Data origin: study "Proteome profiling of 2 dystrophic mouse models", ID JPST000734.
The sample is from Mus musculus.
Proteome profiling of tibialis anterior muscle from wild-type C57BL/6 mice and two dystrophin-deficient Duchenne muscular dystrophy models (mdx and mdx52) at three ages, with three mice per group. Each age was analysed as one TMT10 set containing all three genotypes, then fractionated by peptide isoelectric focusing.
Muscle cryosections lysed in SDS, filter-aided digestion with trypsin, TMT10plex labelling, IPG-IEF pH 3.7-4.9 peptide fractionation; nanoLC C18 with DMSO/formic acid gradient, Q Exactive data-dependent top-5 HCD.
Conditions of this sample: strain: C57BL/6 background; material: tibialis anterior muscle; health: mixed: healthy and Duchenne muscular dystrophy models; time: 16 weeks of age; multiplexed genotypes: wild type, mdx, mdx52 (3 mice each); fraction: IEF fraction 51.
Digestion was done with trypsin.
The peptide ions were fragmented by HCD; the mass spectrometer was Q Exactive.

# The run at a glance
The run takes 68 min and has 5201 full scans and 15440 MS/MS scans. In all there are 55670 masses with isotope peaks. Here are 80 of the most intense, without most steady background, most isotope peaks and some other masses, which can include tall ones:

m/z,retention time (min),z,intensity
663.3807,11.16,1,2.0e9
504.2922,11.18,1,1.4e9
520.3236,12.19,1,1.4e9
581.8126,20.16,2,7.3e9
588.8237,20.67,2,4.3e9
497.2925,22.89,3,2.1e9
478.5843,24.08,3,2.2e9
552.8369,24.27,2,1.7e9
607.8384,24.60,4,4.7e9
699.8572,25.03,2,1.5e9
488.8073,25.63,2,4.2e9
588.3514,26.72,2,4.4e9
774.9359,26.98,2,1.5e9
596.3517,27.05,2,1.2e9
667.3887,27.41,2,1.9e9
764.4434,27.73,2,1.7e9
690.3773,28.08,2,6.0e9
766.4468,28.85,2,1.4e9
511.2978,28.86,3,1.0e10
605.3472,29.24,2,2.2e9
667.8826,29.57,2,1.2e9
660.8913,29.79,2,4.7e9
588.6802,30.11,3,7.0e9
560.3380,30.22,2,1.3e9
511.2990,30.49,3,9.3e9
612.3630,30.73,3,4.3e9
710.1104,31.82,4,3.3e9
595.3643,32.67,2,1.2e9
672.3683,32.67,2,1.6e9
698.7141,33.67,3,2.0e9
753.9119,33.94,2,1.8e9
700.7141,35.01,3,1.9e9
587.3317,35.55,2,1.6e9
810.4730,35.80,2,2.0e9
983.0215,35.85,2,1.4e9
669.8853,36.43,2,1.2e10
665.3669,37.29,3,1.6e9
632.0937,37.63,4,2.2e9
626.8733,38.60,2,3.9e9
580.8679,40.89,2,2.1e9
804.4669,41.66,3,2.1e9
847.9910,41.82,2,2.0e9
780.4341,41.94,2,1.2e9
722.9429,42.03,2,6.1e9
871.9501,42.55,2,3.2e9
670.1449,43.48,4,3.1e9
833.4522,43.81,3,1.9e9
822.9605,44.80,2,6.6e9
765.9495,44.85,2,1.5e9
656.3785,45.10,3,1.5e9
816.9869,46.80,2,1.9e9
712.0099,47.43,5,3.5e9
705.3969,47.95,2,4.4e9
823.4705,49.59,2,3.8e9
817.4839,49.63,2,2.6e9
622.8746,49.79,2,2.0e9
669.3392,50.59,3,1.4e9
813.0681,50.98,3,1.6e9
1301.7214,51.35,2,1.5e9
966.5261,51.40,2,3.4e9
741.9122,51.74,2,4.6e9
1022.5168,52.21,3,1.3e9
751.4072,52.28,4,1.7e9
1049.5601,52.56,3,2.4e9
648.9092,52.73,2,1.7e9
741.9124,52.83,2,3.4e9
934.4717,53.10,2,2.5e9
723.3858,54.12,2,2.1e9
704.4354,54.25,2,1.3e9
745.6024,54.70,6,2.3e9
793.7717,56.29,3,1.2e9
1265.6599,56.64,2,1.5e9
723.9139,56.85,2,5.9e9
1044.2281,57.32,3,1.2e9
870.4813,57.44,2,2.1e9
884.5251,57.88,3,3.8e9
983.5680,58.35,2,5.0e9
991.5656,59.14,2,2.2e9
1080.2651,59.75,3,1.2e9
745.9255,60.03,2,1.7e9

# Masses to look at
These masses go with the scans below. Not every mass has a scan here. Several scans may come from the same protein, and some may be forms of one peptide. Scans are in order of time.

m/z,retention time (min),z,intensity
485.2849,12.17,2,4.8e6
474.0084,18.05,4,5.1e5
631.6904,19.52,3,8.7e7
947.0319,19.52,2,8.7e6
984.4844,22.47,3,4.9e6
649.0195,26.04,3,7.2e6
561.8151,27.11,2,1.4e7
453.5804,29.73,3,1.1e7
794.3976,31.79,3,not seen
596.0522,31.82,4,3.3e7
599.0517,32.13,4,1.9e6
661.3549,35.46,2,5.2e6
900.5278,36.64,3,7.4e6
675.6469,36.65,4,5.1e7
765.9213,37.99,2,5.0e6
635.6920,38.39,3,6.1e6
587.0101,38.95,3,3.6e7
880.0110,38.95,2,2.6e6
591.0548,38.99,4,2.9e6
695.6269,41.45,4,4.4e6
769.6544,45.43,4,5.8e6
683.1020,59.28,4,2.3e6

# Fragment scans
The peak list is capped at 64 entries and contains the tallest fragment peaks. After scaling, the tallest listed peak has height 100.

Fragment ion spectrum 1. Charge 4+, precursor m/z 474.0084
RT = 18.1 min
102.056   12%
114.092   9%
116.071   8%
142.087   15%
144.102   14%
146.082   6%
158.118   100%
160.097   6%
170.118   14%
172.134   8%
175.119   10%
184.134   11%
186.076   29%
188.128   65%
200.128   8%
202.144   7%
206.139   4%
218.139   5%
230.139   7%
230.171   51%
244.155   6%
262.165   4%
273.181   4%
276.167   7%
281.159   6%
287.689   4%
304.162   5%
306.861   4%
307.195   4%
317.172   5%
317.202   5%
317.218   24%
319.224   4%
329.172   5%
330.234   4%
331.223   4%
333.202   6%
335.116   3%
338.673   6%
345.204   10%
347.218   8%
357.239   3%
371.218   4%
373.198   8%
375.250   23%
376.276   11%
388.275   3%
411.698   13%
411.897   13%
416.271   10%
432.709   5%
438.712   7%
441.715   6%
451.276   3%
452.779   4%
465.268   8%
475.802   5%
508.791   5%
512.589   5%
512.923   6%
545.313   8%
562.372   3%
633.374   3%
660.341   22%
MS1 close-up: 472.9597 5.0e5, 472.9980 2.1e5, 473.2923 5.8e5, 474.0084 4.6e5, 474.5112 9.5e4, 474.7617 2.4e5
Peak annotations:
- 376.28: y(1)
- 317.22: y(3)²⁺
- 306.86: y(5)³⁺
- 345.20: y(6)³⁺
- 411.90: y(8)³⁺
- 317.20: b(1)
- 416.27: b(2)
- 545.31: b(3)
- 660.34: b(4)
- 451.28: y(5)-NH3²⁺
- 508.79: y(6)-NH3²⁺
- 388.28: a(2)
- 102.06: Imm-E
- 230.17: intact tag
- 307.20: y(5)³⁺ isotope
Putative IDs: {"[+229.1629]-SVEDAEDRETRK[+229.1629]": 0.99}
Protein: Signal peptide peptidase-like 2A (Sppl2a, Q9JJF9)

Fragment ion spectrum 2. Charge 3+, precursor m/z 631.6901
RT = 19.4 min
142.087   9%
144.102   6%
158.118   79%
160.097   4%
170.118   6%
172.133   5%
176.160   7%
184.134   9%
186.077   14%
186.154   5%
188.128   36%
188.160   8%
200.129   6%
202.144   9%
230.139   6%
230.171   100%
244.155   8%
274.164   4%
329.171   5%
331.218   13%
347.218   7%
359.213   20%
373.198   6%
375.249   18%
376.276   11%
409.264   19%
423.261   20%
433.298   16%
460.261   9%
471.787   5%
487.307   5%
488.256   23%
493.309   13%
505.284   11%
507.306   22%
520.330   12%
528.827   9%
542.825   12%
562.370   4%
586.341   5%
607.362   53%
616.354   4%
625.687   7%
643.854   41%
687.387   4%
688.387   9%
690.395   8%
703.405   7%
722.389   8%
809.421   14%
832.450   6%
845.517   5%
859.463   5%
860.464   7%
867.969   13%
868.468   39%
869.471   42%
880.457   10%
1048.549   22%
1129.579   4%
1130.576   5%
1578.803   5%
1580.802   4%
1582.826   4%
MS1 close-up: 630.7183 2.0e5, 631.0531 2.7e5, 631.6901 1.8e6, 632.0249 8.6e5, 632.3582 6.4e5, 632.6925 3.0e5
Peak annotations:
- 376.28: y(1)
- 433.30: y(2)
- 520.33: y(3)
- 607.36: y(4)
- 722.39: y(5)
- 809.42: y(6)
- 880.46: y(7)
- 1048.55: y(9)
- 703.41: y(10)²⁺
- 359.21: b(1)
- 488.26: b(2)
- 845.52: b(3)
- 423.26: b(3)²⁺
- 471.79: b(4)²⁺
- 507.31: b(5)²⁺
- 542.83: b(6)²⁺
- 586.34: b(7)²⁺
- 643.85: b(8)²⁺
- 331.22: a(1)
- 460.26: a(2)
- 625.69: p-H2O³⁺
- 230.17: intact tag
Putative IDs: {"[+229.1629]-EEK[+229.1629]PAASDSSGK[+229.1629]": 0.99}
Protein: TFG protein (Tfg, Q9Z1A1)

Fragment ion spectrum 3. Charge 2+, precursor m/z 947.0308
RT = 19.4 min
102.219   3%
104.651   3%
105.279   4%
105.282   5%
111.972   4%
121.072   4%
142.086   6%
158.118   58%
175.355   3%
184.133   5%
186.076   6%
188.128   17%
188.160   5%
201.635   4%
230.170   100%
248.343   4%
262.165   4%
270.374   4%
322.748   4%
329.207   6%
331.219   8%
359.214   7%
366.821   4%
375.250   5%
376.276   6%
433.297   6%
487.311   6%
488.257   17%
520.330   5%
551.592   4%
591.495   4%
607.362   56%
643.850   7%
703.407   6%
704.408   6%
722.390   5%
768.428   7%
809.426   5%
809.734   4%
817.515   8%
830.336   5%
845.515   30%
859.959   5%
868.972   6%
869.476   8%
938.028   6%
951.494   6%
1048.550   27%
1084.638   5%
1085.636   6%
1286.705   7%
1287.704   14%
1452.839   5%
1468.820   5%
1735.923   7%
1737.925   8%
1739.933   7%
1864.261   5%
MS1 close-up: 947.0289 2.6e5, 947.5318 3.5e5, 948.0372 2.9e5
The same neutral mass as scan 2, at another charge and at about the same time. Shared peaks include scan 2's y(1), y(2), y(3), y(4), y(5), y(6), y(9) and y(10)²⁺.
Peak annotations:
- 376.28: y(1)
- 433.30: y(2)
- 520.33: y(3)
- 607.36: y(4)
- 722.39: y(5)
- 809.43: y(6)
- 951.49: y(8)
- 1048.55: y(9)
- 703.41: y(10)²⁺
- 359.21: b(1)
- 488.26: b(2)
- 845.52: b(3)
- 1084.64: b(6)
- 1286.71: b(8)
- 643.85: b(8)²⁺
- 331.22: a(1)
- 817.52: a(3)
- 938.03: p-H2O²⁺
- 230.17: intact tag
- 1085.64: b(6) isotope
Putative IDs: {"[+229.1629]-EEK[+229.1629]PAASDSSGK[+229.1629]": 0.99}
Protein: TFG protein (Tfg, Q9Z1A1)

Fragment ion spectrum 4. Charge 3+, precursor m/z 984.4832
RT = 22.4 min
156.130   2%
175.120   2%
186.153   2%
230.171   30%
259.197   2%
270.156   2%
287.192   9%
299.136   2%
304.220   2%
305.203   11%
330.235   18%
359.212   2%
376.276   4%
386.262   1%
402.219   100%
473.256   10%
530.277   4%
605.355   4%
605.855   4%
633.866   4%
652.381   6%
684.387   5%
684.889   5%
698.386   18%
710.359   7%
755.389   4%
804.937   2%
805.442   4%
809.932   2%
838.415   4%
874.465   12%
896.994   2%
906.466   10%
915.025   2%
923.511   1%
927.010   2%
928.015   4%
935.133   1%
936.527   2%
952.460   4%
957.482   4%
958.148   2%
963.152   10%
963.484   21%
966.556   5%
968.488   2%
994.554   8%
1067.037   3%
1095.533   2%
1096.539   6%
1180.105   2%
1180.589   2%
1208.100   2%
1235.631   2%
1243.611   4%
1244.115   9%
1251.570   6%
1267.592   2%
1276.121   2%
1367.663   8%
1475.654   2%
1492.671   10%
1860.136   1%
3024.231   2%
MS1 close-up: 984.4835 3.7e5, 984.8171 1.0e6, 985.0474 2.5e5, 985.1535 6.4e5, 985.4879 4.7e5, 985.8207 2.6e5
Peak annotations: no assignments
Putative IDs: no peptide assigned

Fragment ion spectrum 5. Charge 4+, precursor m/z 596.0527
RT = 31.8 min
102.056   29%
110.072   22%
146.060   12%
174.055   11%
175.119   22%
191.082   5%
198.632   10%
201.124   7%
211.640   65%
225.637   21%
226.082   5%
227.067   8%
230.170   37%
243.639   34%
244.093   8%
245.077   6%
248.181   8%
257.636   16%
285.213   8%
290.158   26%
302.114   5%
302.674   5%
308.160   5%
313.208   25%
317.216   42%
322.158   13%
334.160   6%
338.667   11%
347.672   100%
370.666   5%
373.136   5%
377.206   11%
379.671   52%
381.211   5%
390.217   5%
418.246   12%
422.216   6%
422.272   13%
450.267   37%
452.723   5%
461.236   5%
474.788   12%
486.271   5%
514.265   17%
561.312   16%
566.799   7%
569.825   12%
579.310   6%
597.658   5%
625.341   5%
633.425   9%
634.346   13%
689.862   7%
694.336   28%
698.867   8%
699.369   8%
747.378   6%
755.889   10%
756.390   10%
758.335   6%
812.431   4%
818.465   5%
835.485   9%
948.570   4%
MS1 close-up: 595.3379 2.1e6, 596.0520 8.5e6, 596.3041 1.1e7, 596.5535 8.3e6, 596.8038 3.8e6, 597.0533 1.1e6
Peak annotations:
- 175.12: y(1)
- 633.43: y(3)
- 317.22: y(3)²⁺
- 835.49: y(5)
- 418.25: y(5)²⁺
- 948.57: y(6)
- 474.79: y(6)²⁺
- 569.83: y(7)²⁺
- 634.35: y(8)²⁺
- 698.87: y(9)²⁺
- 755.89: y(10)²⁺
- 812.43: y(11)²⁺
- 377.21: b(1)
- 514.27: b(2)
- 257.64: b(2)²⁺
- 322.16: b(3)²⁺
- 758.34: b(4)
- 379.67: b(4)²⁺
- 818.47: y(5)-NH3
- 561.31: y(7)-NH3²⁺
- 625.34: y(8)-H2O²⁺
- 689.86: y(9)-H2O²⁺
- 747.38: y(10)-NH3²⁺
- 450.27: b(2)-CH4SO
- 579.31: b(3)-CH4SO
- 694.34: b(4)-CH4SO
- 370.67: b(4)-H2O²⁺
- 486.27: a(2)
- 373.14: NEE internal
- 102.06: Imm-E
- 110.07: Imm-H
- 230.17: intact tag
- 699.37: y(9)²⁺ isotope
- 756.39: y(10)²⁺ isotope
Putative IDs: {"[+229.1629]-M[+15.9949]HEDINEEW[+3.9949]ISDK[+229.1629]TR": 0.90}
Protein: NADH-ubiquinone oxidoreductase 75 kDa subunit, mitochondrial (Ndufs1, Q91VD9)

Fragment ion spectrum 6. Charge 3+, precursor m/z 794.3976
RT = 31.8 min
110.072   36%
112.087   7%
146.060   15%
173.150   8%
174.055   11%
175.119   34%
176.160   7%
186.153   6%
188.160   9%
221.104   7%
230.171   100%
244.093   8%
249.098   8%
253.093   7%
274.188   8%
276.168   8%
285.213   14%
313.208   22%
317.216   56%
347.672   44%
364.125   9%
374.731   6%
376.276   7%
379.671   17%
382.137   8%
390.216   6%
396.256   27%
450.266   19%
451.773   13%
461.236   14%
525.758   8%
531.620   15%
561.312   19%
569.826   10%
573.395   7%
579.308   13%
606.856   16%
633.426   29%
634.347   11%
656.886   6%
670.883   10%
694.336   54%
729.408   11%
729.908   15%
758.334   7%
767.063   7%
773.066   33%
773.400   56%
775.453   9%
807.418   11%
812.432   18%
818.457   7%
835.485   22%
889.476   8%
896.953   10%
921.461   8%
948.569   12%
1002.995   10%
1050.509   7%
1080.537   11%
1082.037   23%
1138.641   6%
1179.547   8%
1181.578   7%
The same neutral mass as scan 5, at another charge and at about the same time. Recurring here: scan 5's y(1), y(3), y(3)²⁺, y(5), y(6), y(7)²⁺, y(8)²⁺ and y(11)²⁺.
Peak annotations:
- 175.12: y(1)
- 276.17: y(2)
- 633.43: y(3)
- 317.22: y(3)²⁺
- 374.73: y(4)²⁺
- 835.49: y(5)
- 948.57: y(6)
- 1138.64: y(7)
- 569.83: y(7)²⁺
- 634.35: y(8)²⁺
- 812.43: y(11)²⁺
- 1003.00: y(14)²⁺
- 758.33: b(4)
- 379.67: b(4)²⁺
- 818.46: y(5)-NH3
- 561.31: y(7)-NH3²⁺
- 450.27: b(2)-CH4SO
- 579.31: b(3)-CH4SO
- 694.34: b(4)-CH4SO
- 807.42: b(5)-CH4SO
- 921.46: b(6)-CH4SO
- 1050.51: b(7)-CH4SO
- 1179.55: b(8)-CH4SO
- 773.07: p-CH4SO³⁺
- 364.13: HED-H2O internal
- 382.14: HED internal
- 110.07: Imm-H
- 112.09: Imm-R-NH3
- 230.17: intact tag
- 773.40: p-CH4SO³⁺ isotope
Putative IDs: {"[+229.1629]-M[+15.9949]HEDINEEW[+3.9949]ISDK[+229.1629]TR": 0.90}
Protein: NADH-ubiquinone oxidoreductase 75 kDa subunit, mitochondrial (Ndufs1, Q91VD9)

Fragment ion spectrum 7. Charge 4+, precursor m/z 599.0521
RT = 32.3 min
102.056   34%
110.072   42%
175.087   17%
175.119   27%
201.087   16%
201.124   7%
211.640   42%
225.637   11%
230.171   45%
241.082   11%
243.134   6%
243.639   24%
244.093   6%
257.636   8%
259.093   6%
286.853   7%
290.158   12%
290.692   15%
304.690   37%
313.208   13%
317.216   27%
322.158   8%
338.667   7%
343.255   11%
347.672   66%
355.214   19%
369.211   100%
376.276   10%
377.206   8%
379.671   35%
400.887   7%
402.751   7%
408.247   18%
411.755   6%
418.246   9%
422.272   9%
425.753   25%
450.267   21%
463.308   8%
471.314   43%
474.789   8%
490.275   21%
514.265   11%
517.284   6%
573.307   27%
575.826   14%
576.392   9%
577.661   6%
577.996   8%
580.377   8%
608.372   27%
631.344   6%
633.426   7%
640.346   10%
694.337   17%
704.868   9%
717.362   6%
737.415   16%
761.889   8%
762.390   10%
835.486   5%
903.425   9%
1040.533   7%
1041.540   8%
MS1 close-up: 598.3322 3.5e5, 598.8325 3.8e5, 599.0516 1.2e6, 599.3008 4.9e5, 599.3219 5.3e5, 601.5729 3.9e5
Against scan 5, this peptide measures about 12.00 Da heavier. Recurring here: that scan's b(3)²⁺, b(4)²⁺, y(1), y(3), y(3)²⁺, y(5), y(5)²⁺ and y(6)²⁺. Moved by the same mass, divided by the ion's charge: scan 5's y(7)²⁺ to 575.83, y(8)²⁺ to 640.35, y(9)²⁺ to 704.87, y(10)²⁺ to 761.89.
Peak annotations:
- 175.12: y(1)
- 633.43: y(3)
- 317.22: y(3)²⁺
- 835.49: y(5)
- 418.25: y(5)²⁺
- 474.79: y(6)²⁺
- 575.83: y(7)²⁺
- 640.35: y(8)²⁺
- 704.87: y(9)²⁺
- 761.89: y(10)²⁺
- 377.21: b(1)
- 514.27: b(2)
- 257.64: b(2)²⁺
- 322.16: b(3)²⁺
- 379.67: b(4)²⁺
- 631.34: y(8)-H2O²⁺
- 450.27: b(2)-CH4SO
- 694.34: b(4)-CH4SO
- 102.06: Imm-E
- 110.07: Imm-H
- 230.17: intact tag
- 762.39: y(10)²⁺ isotope
Putative IDs: {"[+229.1629]-M[+15.9949]HEDINEEW[+15.9949]ISDK[+229.1629]TR": 0.90}
Protein: NADH-ubiquinone oxidoreductase 75 kDa subunit, mitochondrial (Ndufs1, Q91VD9)

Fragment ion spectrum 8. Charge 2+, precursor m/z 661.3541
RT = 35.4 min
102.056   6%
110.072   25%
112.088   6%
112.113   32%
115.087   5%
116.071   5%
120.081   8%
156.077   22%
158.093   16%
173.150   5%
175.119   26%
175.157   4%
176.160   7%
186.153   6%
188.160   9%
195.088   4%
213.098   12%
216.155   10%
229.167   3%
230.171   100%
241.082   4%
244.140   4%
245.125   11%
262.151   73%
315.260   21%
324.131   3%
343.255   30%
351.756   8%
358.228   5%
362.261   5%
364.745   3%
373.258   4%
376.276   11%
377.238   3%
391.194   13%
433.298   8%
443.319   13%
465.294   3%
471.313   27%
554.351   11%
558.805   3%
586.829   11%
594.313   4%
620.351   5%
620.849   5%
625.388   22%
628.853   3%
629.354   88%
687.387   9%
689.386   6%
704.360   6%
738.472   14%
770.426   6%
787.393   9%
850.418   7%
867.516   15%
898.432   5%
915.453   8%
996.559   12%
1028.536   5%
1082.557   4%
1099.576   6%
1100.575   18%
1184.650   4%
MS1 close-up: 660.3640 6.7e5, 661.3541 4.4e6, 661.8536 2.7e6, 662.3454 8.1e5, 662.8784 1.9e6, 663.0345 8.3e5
Peak annotations:
- 175.12: y(1)
- 262.15: y(2)
- 391.19: y(3)
- 704.36: y(6)
- 343.26: b(1)
- 471.31: b(2)
- 689.39: b(4)
- 158.09: y(1)-NH3
- 244.14: y(2)-H2O
- 245.13: y(2)-NH3
- 787.39: y(7)-CH4SO
- 915.45: y(8)-CH4SO
- 554.35: b(3)-CH4SO
- 625.39: b(4)-CH4SO
- 738.47: b(5)-CH4SO
- 867.52: b(6)-CH4SO
- 996.56: b(7)-CH4SO
- 315.26: a(1)
- 443.32: a(2)
- 629.35: p-CH4SO²⁺
- 102.06: Imm-E
- 112.09: Imm-R-NH3
- 230.17: intact tag
Putative IDs: {"[+229.1629]-LQM[+15.9949]ALEESR": 0.99}
Protein: Epsin-2 (Epn2, Q8CHU3)

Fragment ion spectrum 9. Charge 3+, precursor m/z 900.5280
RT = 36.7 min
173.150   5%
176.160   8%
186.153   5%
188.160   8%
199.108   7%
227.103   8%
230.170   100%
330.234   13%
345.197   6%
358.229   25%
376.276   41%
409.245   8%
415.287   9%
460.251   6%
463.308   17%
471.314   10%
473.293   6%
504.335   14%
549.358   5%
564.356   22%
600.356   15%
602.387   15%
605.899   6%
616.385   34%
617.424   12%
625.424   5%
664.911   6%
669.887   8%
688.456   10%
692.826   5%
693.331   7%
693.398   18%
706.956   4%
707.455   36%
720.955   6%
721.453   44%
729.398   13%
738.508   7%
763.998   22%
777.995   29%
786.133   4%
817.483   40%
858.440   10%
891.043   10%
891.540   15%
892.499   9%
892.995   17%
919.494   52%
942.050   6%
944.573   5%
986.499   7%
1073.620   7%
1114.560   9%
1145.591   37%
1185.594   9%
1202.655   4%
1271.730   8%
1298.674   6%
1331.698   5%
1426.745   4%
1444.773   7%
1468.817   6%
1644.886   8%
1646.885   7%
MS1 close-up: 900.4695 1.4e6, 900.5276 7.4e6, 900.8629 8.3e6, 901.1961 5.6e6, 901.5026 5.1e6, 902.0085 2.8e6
Peak annotations:
- 376.28: y(1)
- 463.31: y(2)
- 564.36: y(3)
- 693.40: y(4)
- 919.49: y(6)
- 460.25: y(6)²⁺
- 1145.59: y(8)
- 1468.82: y(11)
- 942.05: y(13)²⁺
- 345.20: b(1)
- 817.48: b(3)
- 409.25: b(3)²⁺
- 616.39: b(5)²⁺
- 664.91: b(6)²⁺
- 721.45: b(7)²⁺
- 778.00: b(8)²⁺
- 891.04: b(10)²⁺
- 199.11: PE-CO internal
- 227.10: PE internal
- 415.29: GK[+229.1629] internal
- 473.29: K[+229.1629]D internal
- 625.42: GK[+229.1629]PL internal
- 230.17: intact tag
- 891.54: b(10)²⁺ isotope
Putative IDs: {"[+229.1629]-DK[+229.1629]DGK[+229.1629]PLLPEPEETSK[+229.1629]": 0.99}
Protein: Calpastatin (Cast, P51125)

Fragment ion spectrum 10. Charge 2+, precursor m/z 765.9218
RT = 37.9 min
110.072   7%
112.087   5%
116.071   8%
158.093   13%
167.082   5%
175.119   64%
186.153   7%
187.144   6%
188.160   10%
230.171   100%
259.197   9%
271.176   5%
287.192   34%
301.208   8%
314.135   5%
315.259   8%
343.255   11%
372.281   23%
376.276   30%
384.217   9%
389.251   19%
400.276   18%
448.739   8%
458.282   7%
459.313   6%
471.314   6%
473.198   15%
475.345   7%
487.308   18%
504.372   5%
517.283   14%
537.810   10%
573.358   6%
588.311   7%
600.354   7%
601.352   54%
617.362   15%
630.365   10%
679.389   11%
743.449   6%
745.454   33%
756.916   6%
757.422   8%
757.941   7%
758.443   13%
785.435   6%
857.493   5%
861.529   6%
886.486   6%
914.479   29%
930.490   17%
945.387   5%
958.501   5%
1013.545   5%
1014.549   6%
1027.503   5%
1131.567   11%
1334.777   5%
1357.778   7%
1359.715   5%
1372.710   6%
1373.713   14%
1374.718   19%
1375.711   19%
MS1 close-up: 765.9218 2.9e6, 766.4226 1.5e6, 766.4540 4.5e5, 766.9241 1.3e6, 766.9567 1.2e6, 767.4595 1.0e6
Peak annotations:
- 175.12: y(1)
- 389.25: y(3)
- 617.36: y(5)
- 930.49: y(8)
- 1131.57: y(10)
- 287.19: b(1)
- 400.28: b(2)
- 487.31: b(3)
- 601.35: b(4)
- 785.44: b(6)
- 914.48: b(7)
- 1013.55: b(8)
- 158.09: y(1)-NH3
- 271.18: y(2)-NH3
- 1027.50: y(9)-NH3
- 259.20: a(1)
- 372.28: a(2)
- 459.31: a(3)
- 573.36: a(4)
- 886.49: a(7)
- 756.92: p-H2O²⁺
- 314.14: PSE internal
- 112.09: Imm-R-NH3
- 230.17: intact tag
- 757.42: p-H2O²⁺ isotope
- 1014.55: b(8) isotope
Putative IDs: {"[+229.1629]-GLSNPSEVETLR": 0.99}
Protein: Retinoic acid receptor RXR-gamma (Rxrg, P28705)

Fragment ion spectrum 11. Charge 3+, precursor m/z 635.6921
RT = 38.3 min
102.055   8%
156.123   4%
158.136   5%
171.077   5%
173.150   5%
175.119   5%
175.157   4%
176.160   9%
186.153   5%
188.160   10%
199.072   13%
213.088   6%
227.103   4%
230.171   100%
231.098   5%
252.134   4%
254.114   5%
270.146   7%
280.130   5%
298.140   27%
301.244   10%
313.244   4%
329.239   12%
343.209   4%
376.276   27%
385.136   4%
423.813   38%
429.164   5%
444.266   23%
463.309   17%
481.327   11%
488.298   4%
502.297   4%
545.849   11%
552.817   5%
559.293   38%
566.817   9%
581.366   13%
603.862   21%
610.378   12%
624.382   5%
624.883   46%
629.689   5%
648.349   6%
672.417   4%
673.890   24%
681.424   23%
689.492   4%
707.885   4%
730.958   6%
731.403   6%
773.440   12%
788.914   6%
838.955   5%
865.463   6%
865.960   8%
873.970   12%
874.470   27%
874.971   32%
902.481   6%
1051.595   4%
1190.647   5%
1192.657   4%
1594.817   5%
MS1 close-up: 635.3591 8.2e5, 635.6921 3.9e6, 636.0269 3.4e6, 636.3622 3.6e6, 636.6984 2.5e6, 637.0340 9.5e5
Peak annotations:
- 376.28: y(1)
- 463.31: y(2)
- 610.38: y(3)
- 773.44: y(4)
- 902.48: y(5)
- 673.89: y(7)²⁺
- 731.40: y(8)²⁺
- 788.91: y(9)²⁺
- 329.24: b(1)
- 444.27: b(2)
- 559.29: b(3)
- 502.30: b(5)²⁺
- 566.82: b(6)²⁺
- 648.35: b(7)²⁺
- 301.24: a(1)
- 629.69: p-H2O³⁺
- 102.06: Imm-E
- 230.17: intact tag
Putative IDs: {"[+229.1629]-VDDSK[+229.1629]EYFSK[+229.1629]": 0.99}
Protein: Peroxiredoxin-2 (Prdx2, Q61171)

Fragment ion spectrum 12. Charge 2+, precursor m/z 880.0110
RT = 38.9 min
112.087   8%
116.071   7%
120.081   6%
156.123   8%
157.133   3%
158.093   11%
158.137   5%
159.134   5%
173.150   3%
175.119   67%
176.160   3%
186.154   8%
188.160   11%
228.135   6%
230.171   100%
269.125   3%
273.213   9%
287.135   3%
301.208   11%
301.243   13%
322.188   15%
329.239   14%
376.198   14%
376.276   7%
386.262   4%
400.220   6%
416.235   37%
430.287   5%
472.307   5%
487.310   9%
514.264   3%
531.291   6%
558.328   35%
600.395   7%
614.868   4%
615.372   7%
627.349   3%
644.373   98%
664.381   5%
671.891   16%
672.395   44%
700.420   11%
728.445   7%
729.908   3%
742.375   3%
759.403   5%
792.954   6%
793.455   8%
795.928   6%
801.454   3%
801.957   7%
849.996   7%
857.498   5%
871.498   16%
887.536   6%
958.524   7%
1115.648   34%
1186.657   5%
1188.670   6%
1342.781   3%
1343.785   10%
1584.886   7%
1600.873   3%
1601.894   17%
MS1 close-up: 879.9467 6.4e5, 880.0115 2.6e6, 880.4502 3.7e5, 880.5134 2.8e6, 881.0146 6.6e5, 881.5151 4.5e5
Peak annotations:
- 175.12: y(1)
- 531.29: y(4)
- 644.37: y(5)
- 759.40: y(6)
- 615.37: y(8)²⁺
- 1343.79: y(9)
- 672.40: y(9)²⁺
- 729.91: y(10)²⁺
- 301.21: b(1)
- 416.24: b(2)
- 887.54: b(4)
- 1115.65: b(6)
- 558.33: b(6)²⁺
- 614.87: b(7)²⁺
- 1342.78: b(8)
- 671.89: b(8)²⁺
- 792.95: b(10)²⁺
- 158.09: y(1)-NH3
- 287.14: y(2)-NH3
- 400.22: y(3)-NH3
- 514.26: y(4)-NH3
- 627.35: y(5)-NH3
- 742.38: y(6)-NH3
- 273.21: a(1)
- 871.50: p-NH3²⁺
- 228.14: IN internal
- 472.31: NK[+229.1629] internal
- 700.42: DNK[+229.1629]L internal
- 112.09: Imm-R-NH3
- 230.17: intact tag
- 793.46: b(10)²⁺ isotope
Putative IDs: {"[+229.1629]-ADNK[+229.1629]LDINLER": 0.99}
Protein: Coiled-coil domain-containing protein 90B, mitochondrial (Ccdc90b, Q8C3X2)

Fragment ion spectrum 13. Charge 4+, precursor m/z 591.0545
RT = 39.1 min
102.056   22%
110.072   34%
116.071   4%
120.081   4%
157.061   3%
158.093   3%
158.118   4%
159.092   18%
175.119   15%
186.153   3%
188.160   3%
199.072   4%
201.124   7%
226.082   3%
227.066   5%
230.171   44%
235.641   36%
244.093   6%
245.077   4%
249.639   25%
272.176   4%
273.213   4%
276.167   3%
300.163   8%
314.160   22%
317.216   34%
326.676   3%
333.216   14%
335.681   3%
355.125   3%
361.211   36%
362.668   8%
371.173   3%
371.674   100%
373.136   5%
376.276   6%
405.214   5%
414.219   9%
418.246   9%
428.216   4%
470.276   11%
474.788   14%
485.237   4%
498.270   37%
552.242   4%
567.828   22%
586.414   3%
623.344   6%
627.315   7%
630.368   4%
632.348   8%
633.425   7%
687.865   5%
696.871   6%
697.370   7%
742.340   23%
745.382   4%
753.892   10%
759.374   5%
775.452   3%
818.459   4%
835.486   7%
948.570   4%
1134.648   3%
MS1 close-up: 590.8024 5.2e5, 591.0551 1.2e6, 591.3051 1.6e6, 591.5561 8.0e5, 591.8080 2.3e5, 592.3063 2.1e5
Compared with scan 7, the neutral mass is about 31.99 Da lighter. Shared peaks include scan 7's y(1), y(3), y(3)²⁺, y(5), y(5)²⁺ and y(6)²⁺.
Peak annotations:
- 175.12: y(1)
- 276.17: y(2)
- 633.43: y(3)
- 317.22: y(3)²⁺
- 835.49: y(5)
- 418.25: y(5)²⁺
- 948.57: y(6)
- 474.79: y(6)²⁺
- 1134.65: y(7)
- 567.83: y(7)²⁺
- 632.35: y(8)²⁺
- 696.87: y(9)²⁺
- 753.89: y(10)²⁺
- 361.21: b(1)
- 498.27: b(2)
- 249.64: b(2)²⁺
- 627.32: b(3)
- 314.16: b(3)²⁺
- 742.34: b(4)
- 371.67: b(4)²⁺
- 428.22: b(5)²⁺
- 485.24: b(6)²⁺
- 158.09: y(1)-NH3
- 818.46: y(5)-NH3
- 623.34: y(8)-H2O²⁺
- 687.87: y(9)-H2O²⁺
- 745.38: y(10)-NH3²⁺
- 362.67: b(4)-H2O²⁺
- 333.22: a(1)
- 470.28: a(2)
- 201.12: IS internal
- 226.08: NE-H2O internal
- 227.07: ED-H2O internal
- 244.09: NE internal
- 245.08: ED internal
- 355.13: NEE-H2O internal
- 373.14: NEE internal
- 102.06: Imm-E
- 110.07: Imm-H
- 159.09: Imm-W
- 230.17: intact tag
- 697.37: y(9)²⁺ isotope
Putative IDs: {"[+229.1629]-MHEDINEEWISDK[+229.1629]TR": 0.99}
Protein: NADH-ubiquinone oxidoreductase 75 kDa subunit, mitochondrial (Ndufs1, Q91VD9)

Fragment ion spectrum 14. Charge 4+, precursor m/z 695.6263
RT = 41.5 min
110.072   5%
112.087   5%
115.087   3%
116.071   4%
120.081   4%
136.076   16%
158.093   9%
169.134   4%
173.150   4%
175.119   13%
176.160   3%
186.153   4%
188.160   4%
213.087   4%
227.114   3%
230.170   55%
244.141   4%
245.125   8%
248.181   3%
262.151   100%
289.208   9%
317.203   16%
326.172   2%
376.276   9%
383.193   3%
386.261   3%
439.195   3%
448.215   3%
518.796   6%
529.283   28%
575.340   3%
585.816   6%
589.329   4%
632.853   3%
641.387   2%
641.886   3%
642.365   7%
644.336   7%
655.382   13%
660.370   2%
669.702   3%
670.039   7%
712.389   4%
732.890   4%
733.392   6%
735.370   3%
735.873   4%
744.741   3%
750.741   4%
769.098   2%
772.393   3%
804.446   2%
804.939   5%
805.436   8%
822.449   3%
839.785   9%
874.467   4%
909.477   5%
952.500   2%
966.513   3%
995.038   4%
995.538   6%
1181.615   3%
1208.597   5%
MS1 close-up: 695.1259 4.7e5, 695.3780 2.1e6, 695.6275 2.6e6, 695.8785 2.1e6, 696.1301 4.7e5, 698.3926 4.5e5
Peak annotations:
- 175.12: y(1)
- 262.15: y(2)
- 448.22: y(4)
- 644.34: y(6)
- 772.39: y(7)
- 585.82: y(10)²⁺
- 735.37: y(13)²⁺
- 750.74: y(17)³⁺
- 317.20: b(1)
- 529.28: b(3)
- 642.37: b(4)
- 805.44: b(5)
- 952.50: b(6)
- 655.38: b(7)²⁺
- 804.94: b(10)²⁺
- 669.70: b(13)³⁺
- 712.39: b(14)³⁺
- 744.74: b(15)³⁺
- 839.79: b(18)³⁺
- 158.09: y(1)-NH3
- 244.14: y(2)-H2O
- 245.13: y(2)-NH3
- 874.47: b(11)-NH3²⁺
- 995.04: b(13)-H2O²⁺
- 995.54: b(13)-NH3²⁺
- 289.21: a(1)
- 386.26: a(2)
- 213.09: PD internal
- 326.17: PDL internal
- 383.19: PVAN[+0.9840] internal
- 112.09: Imm-R-NH3
- 120.08: Imm-F
- 136.08: Imm-Y
- 230.17: intact tag
- 670.04: b(13)³⁺ isotope
- 735.87: y(13)²⁺ isotope
Putative IDs: {"[+229.1629]-SPDLYFK[+229.1629]PSDRIEQPVAN[+0.9840]SR as its M+1 isotope": 0.90}
Protein: Isoform 3 of Titin (Ttn, A2ASS6-3)

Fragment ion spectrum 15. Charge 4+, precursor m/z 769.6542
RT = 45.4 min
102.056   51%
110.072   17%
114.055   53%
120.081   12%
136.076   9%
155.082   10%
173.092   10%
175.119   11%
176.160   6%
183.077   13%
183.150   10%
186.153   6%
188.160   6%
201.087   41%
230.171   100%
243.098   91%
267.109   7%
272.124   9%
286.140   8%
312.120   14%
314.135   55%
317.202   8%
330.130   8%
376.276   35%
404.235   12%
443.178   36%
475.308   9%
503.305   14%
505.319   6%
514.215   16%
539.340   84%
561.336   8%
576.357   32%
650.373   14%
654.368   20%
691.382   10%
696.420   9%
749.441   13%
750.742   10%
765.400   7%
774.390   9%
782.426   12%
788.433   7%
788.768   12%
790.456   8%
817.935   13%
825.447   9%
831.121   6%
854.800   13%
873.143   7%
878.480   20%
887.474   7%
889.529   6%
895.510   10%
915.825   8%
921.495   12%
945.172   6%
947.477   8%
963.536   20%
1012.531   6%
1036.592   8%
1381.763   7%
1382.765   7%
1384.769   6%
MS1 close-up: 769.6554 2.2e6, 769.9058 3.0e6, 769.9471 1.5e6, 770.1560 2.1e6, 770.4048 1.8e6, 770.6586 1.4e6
Peak annotations:
- 376.28: y(1)
- 539.34: y(2)
- 654.37: y(3)
- 782.43: y(4)
- 895.51: y(5)
- 817.94: y(11)²⁺
- 750.74: y(14)³⁺
- 788.43: y(15)³⁺
- 831.12: y(16)³⁺
- 854.80: y(17)³⁺
- 878.48: y(18)³⁺
- 921.50: y(19)³⁺
- 945.17: y(20)³⁺
- 114.06: b(1)
- 243.10: b(2)
- 314.14: b(3)
- 443.18: b(4)
- 514.22: b(5)
- 765.40: b(18)³⁺
- 286.14: a(3)
- 173.09: EA-CO internal
- 183.08: EA-H2O internal
- 201.09: EA internal
- 272.12: AEA internal
- 312.12: EAE-H2O internal
- 330.13: EAE internal
- 102.06: Imm-E
- 110.07: Imm-H
- 120.08: Imm-F
- 136.08: Imm-Y
- 230.17: intact tag
- 788.77: y(15)³⁺ isotope
Putative IDs: {"[+42.0106]-AEAEAAQLK[+229.1629]EEGNRHFQLQDYK[+229.1629]": 0.99}
Protein: Protein unc-45 homolog B (Unc45b, Q8CGY6)

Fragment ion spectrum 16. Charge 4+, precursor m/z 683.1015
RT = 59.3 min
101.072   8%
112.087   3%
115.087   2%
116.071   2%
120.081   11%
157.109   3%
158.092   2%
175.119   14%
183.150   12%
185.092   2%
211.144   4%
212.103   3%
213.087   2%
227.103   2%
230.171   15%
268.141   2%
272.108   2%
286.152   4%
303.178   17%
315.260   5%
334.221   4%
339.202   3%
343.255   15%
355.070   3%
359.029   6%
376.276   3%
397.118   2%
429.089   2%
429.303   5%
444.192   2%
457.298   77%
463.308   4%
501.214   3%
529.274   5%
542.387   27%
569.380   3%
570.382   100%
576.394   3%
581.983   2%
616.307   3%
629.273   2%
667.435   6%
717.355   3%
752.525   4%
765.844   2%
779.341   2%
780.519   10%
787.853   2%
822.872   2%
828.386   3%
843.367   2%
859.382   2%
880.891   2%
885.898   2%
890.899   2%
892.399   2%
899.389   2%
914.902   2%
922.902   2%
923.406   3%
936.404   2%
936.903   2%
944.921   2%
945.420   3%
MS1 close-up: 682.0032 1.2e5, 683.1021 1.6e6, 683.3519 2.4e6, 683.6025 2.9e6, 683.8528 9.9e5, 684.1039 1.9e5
Peak annotations: no assignments
Putative IDs: none found

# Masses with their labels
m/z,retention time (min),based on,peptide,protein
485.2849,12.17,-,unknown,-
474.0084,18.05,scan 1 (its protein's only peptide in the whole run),[+229.1629]-SVEDAEDRETRK[+229.1629],Sppl2a (rests on one peptide)
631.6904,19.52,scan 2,[+229.1629]-EEK[+229.1629]PAASDSSGK[+229.1629],Tfg
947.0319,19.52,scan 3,[+229.1629]-EEK[+229.1629]PAASDSSGK[+229.1629],Tfg
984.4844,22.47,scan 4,unknown,-
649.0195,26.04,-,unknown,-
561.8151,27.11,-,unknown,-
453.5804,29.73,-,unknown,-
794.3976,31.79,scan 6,[+229.1629]-M[+15.9949]HEDINEEW[+3.9949]ISDK[+229.1629]TR,Ndufs1
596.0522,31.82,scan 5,[+229.1629]-M[+15.9949]HEDINEEW[+3.9949]ISDK[+229.1629]TR,Ndufs1
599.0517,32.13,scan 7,[+229.1629]-M[+15.9949]HEDINEEW[+15.9949]ISDK[+229.1629]TR,Ndufs1
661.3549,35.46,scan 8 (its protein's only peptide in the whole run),[+229.1629]-LQM[+15.9949]ALEESR,Epn2 (rests on one peptide)
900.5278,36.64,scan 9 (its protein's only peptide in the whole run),[+229.1629]-DK[+229.1629]DGK[+229.1629]PLLPEPEETSK[+229.1629],Cast (rests on one peptide)
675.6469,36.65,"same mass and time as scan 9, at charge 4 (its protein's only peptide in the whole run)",[+229.1629]-DK[+229.1629]DGK[+229.1629]PLLPEPEETSK[+229.1629],Cast (rests on one peptide)
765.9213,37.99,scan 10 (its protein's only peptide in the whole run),[+229.1629]-GLSNPSEVETLR,Rxrg (rests on one peptide)
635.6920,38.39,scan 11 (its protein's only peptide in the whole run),[+229.1629]-VDDSK[+229.1629]EYFSK[+229.1629],Prdx2 (rests on one peptide)
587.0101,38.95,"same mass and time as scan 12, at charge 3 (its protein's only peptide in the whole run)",[+229.1629]-ADNK[+229.1629]LDINLER,Ccdc90b (rests on one peptide)
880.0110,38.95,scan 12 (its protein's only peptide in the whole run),[+229.1629]-ADNK[+229.1629]LDINLER,Ccdc90b (rests on one peptide)
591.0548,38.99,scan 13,[+229.1629]-MHEDINEEWISDK[+229.1629]TR,Ndufs1
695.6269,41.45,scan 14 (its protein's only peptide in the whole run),[+229.1629]-SPDLYFK[+229.1629]PSDRIEQPVAN[+0.9840]SR as its M+1 isotope,Ttn (rests on one peptide)
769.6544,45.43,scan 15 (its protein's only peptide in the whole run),[+42.0106]-AEAEAAQLK[+229.1629]EEGNRHFQLQDYK[+229.1629],Unc45b (rests on one peptide)
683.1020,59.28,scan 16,unknown,-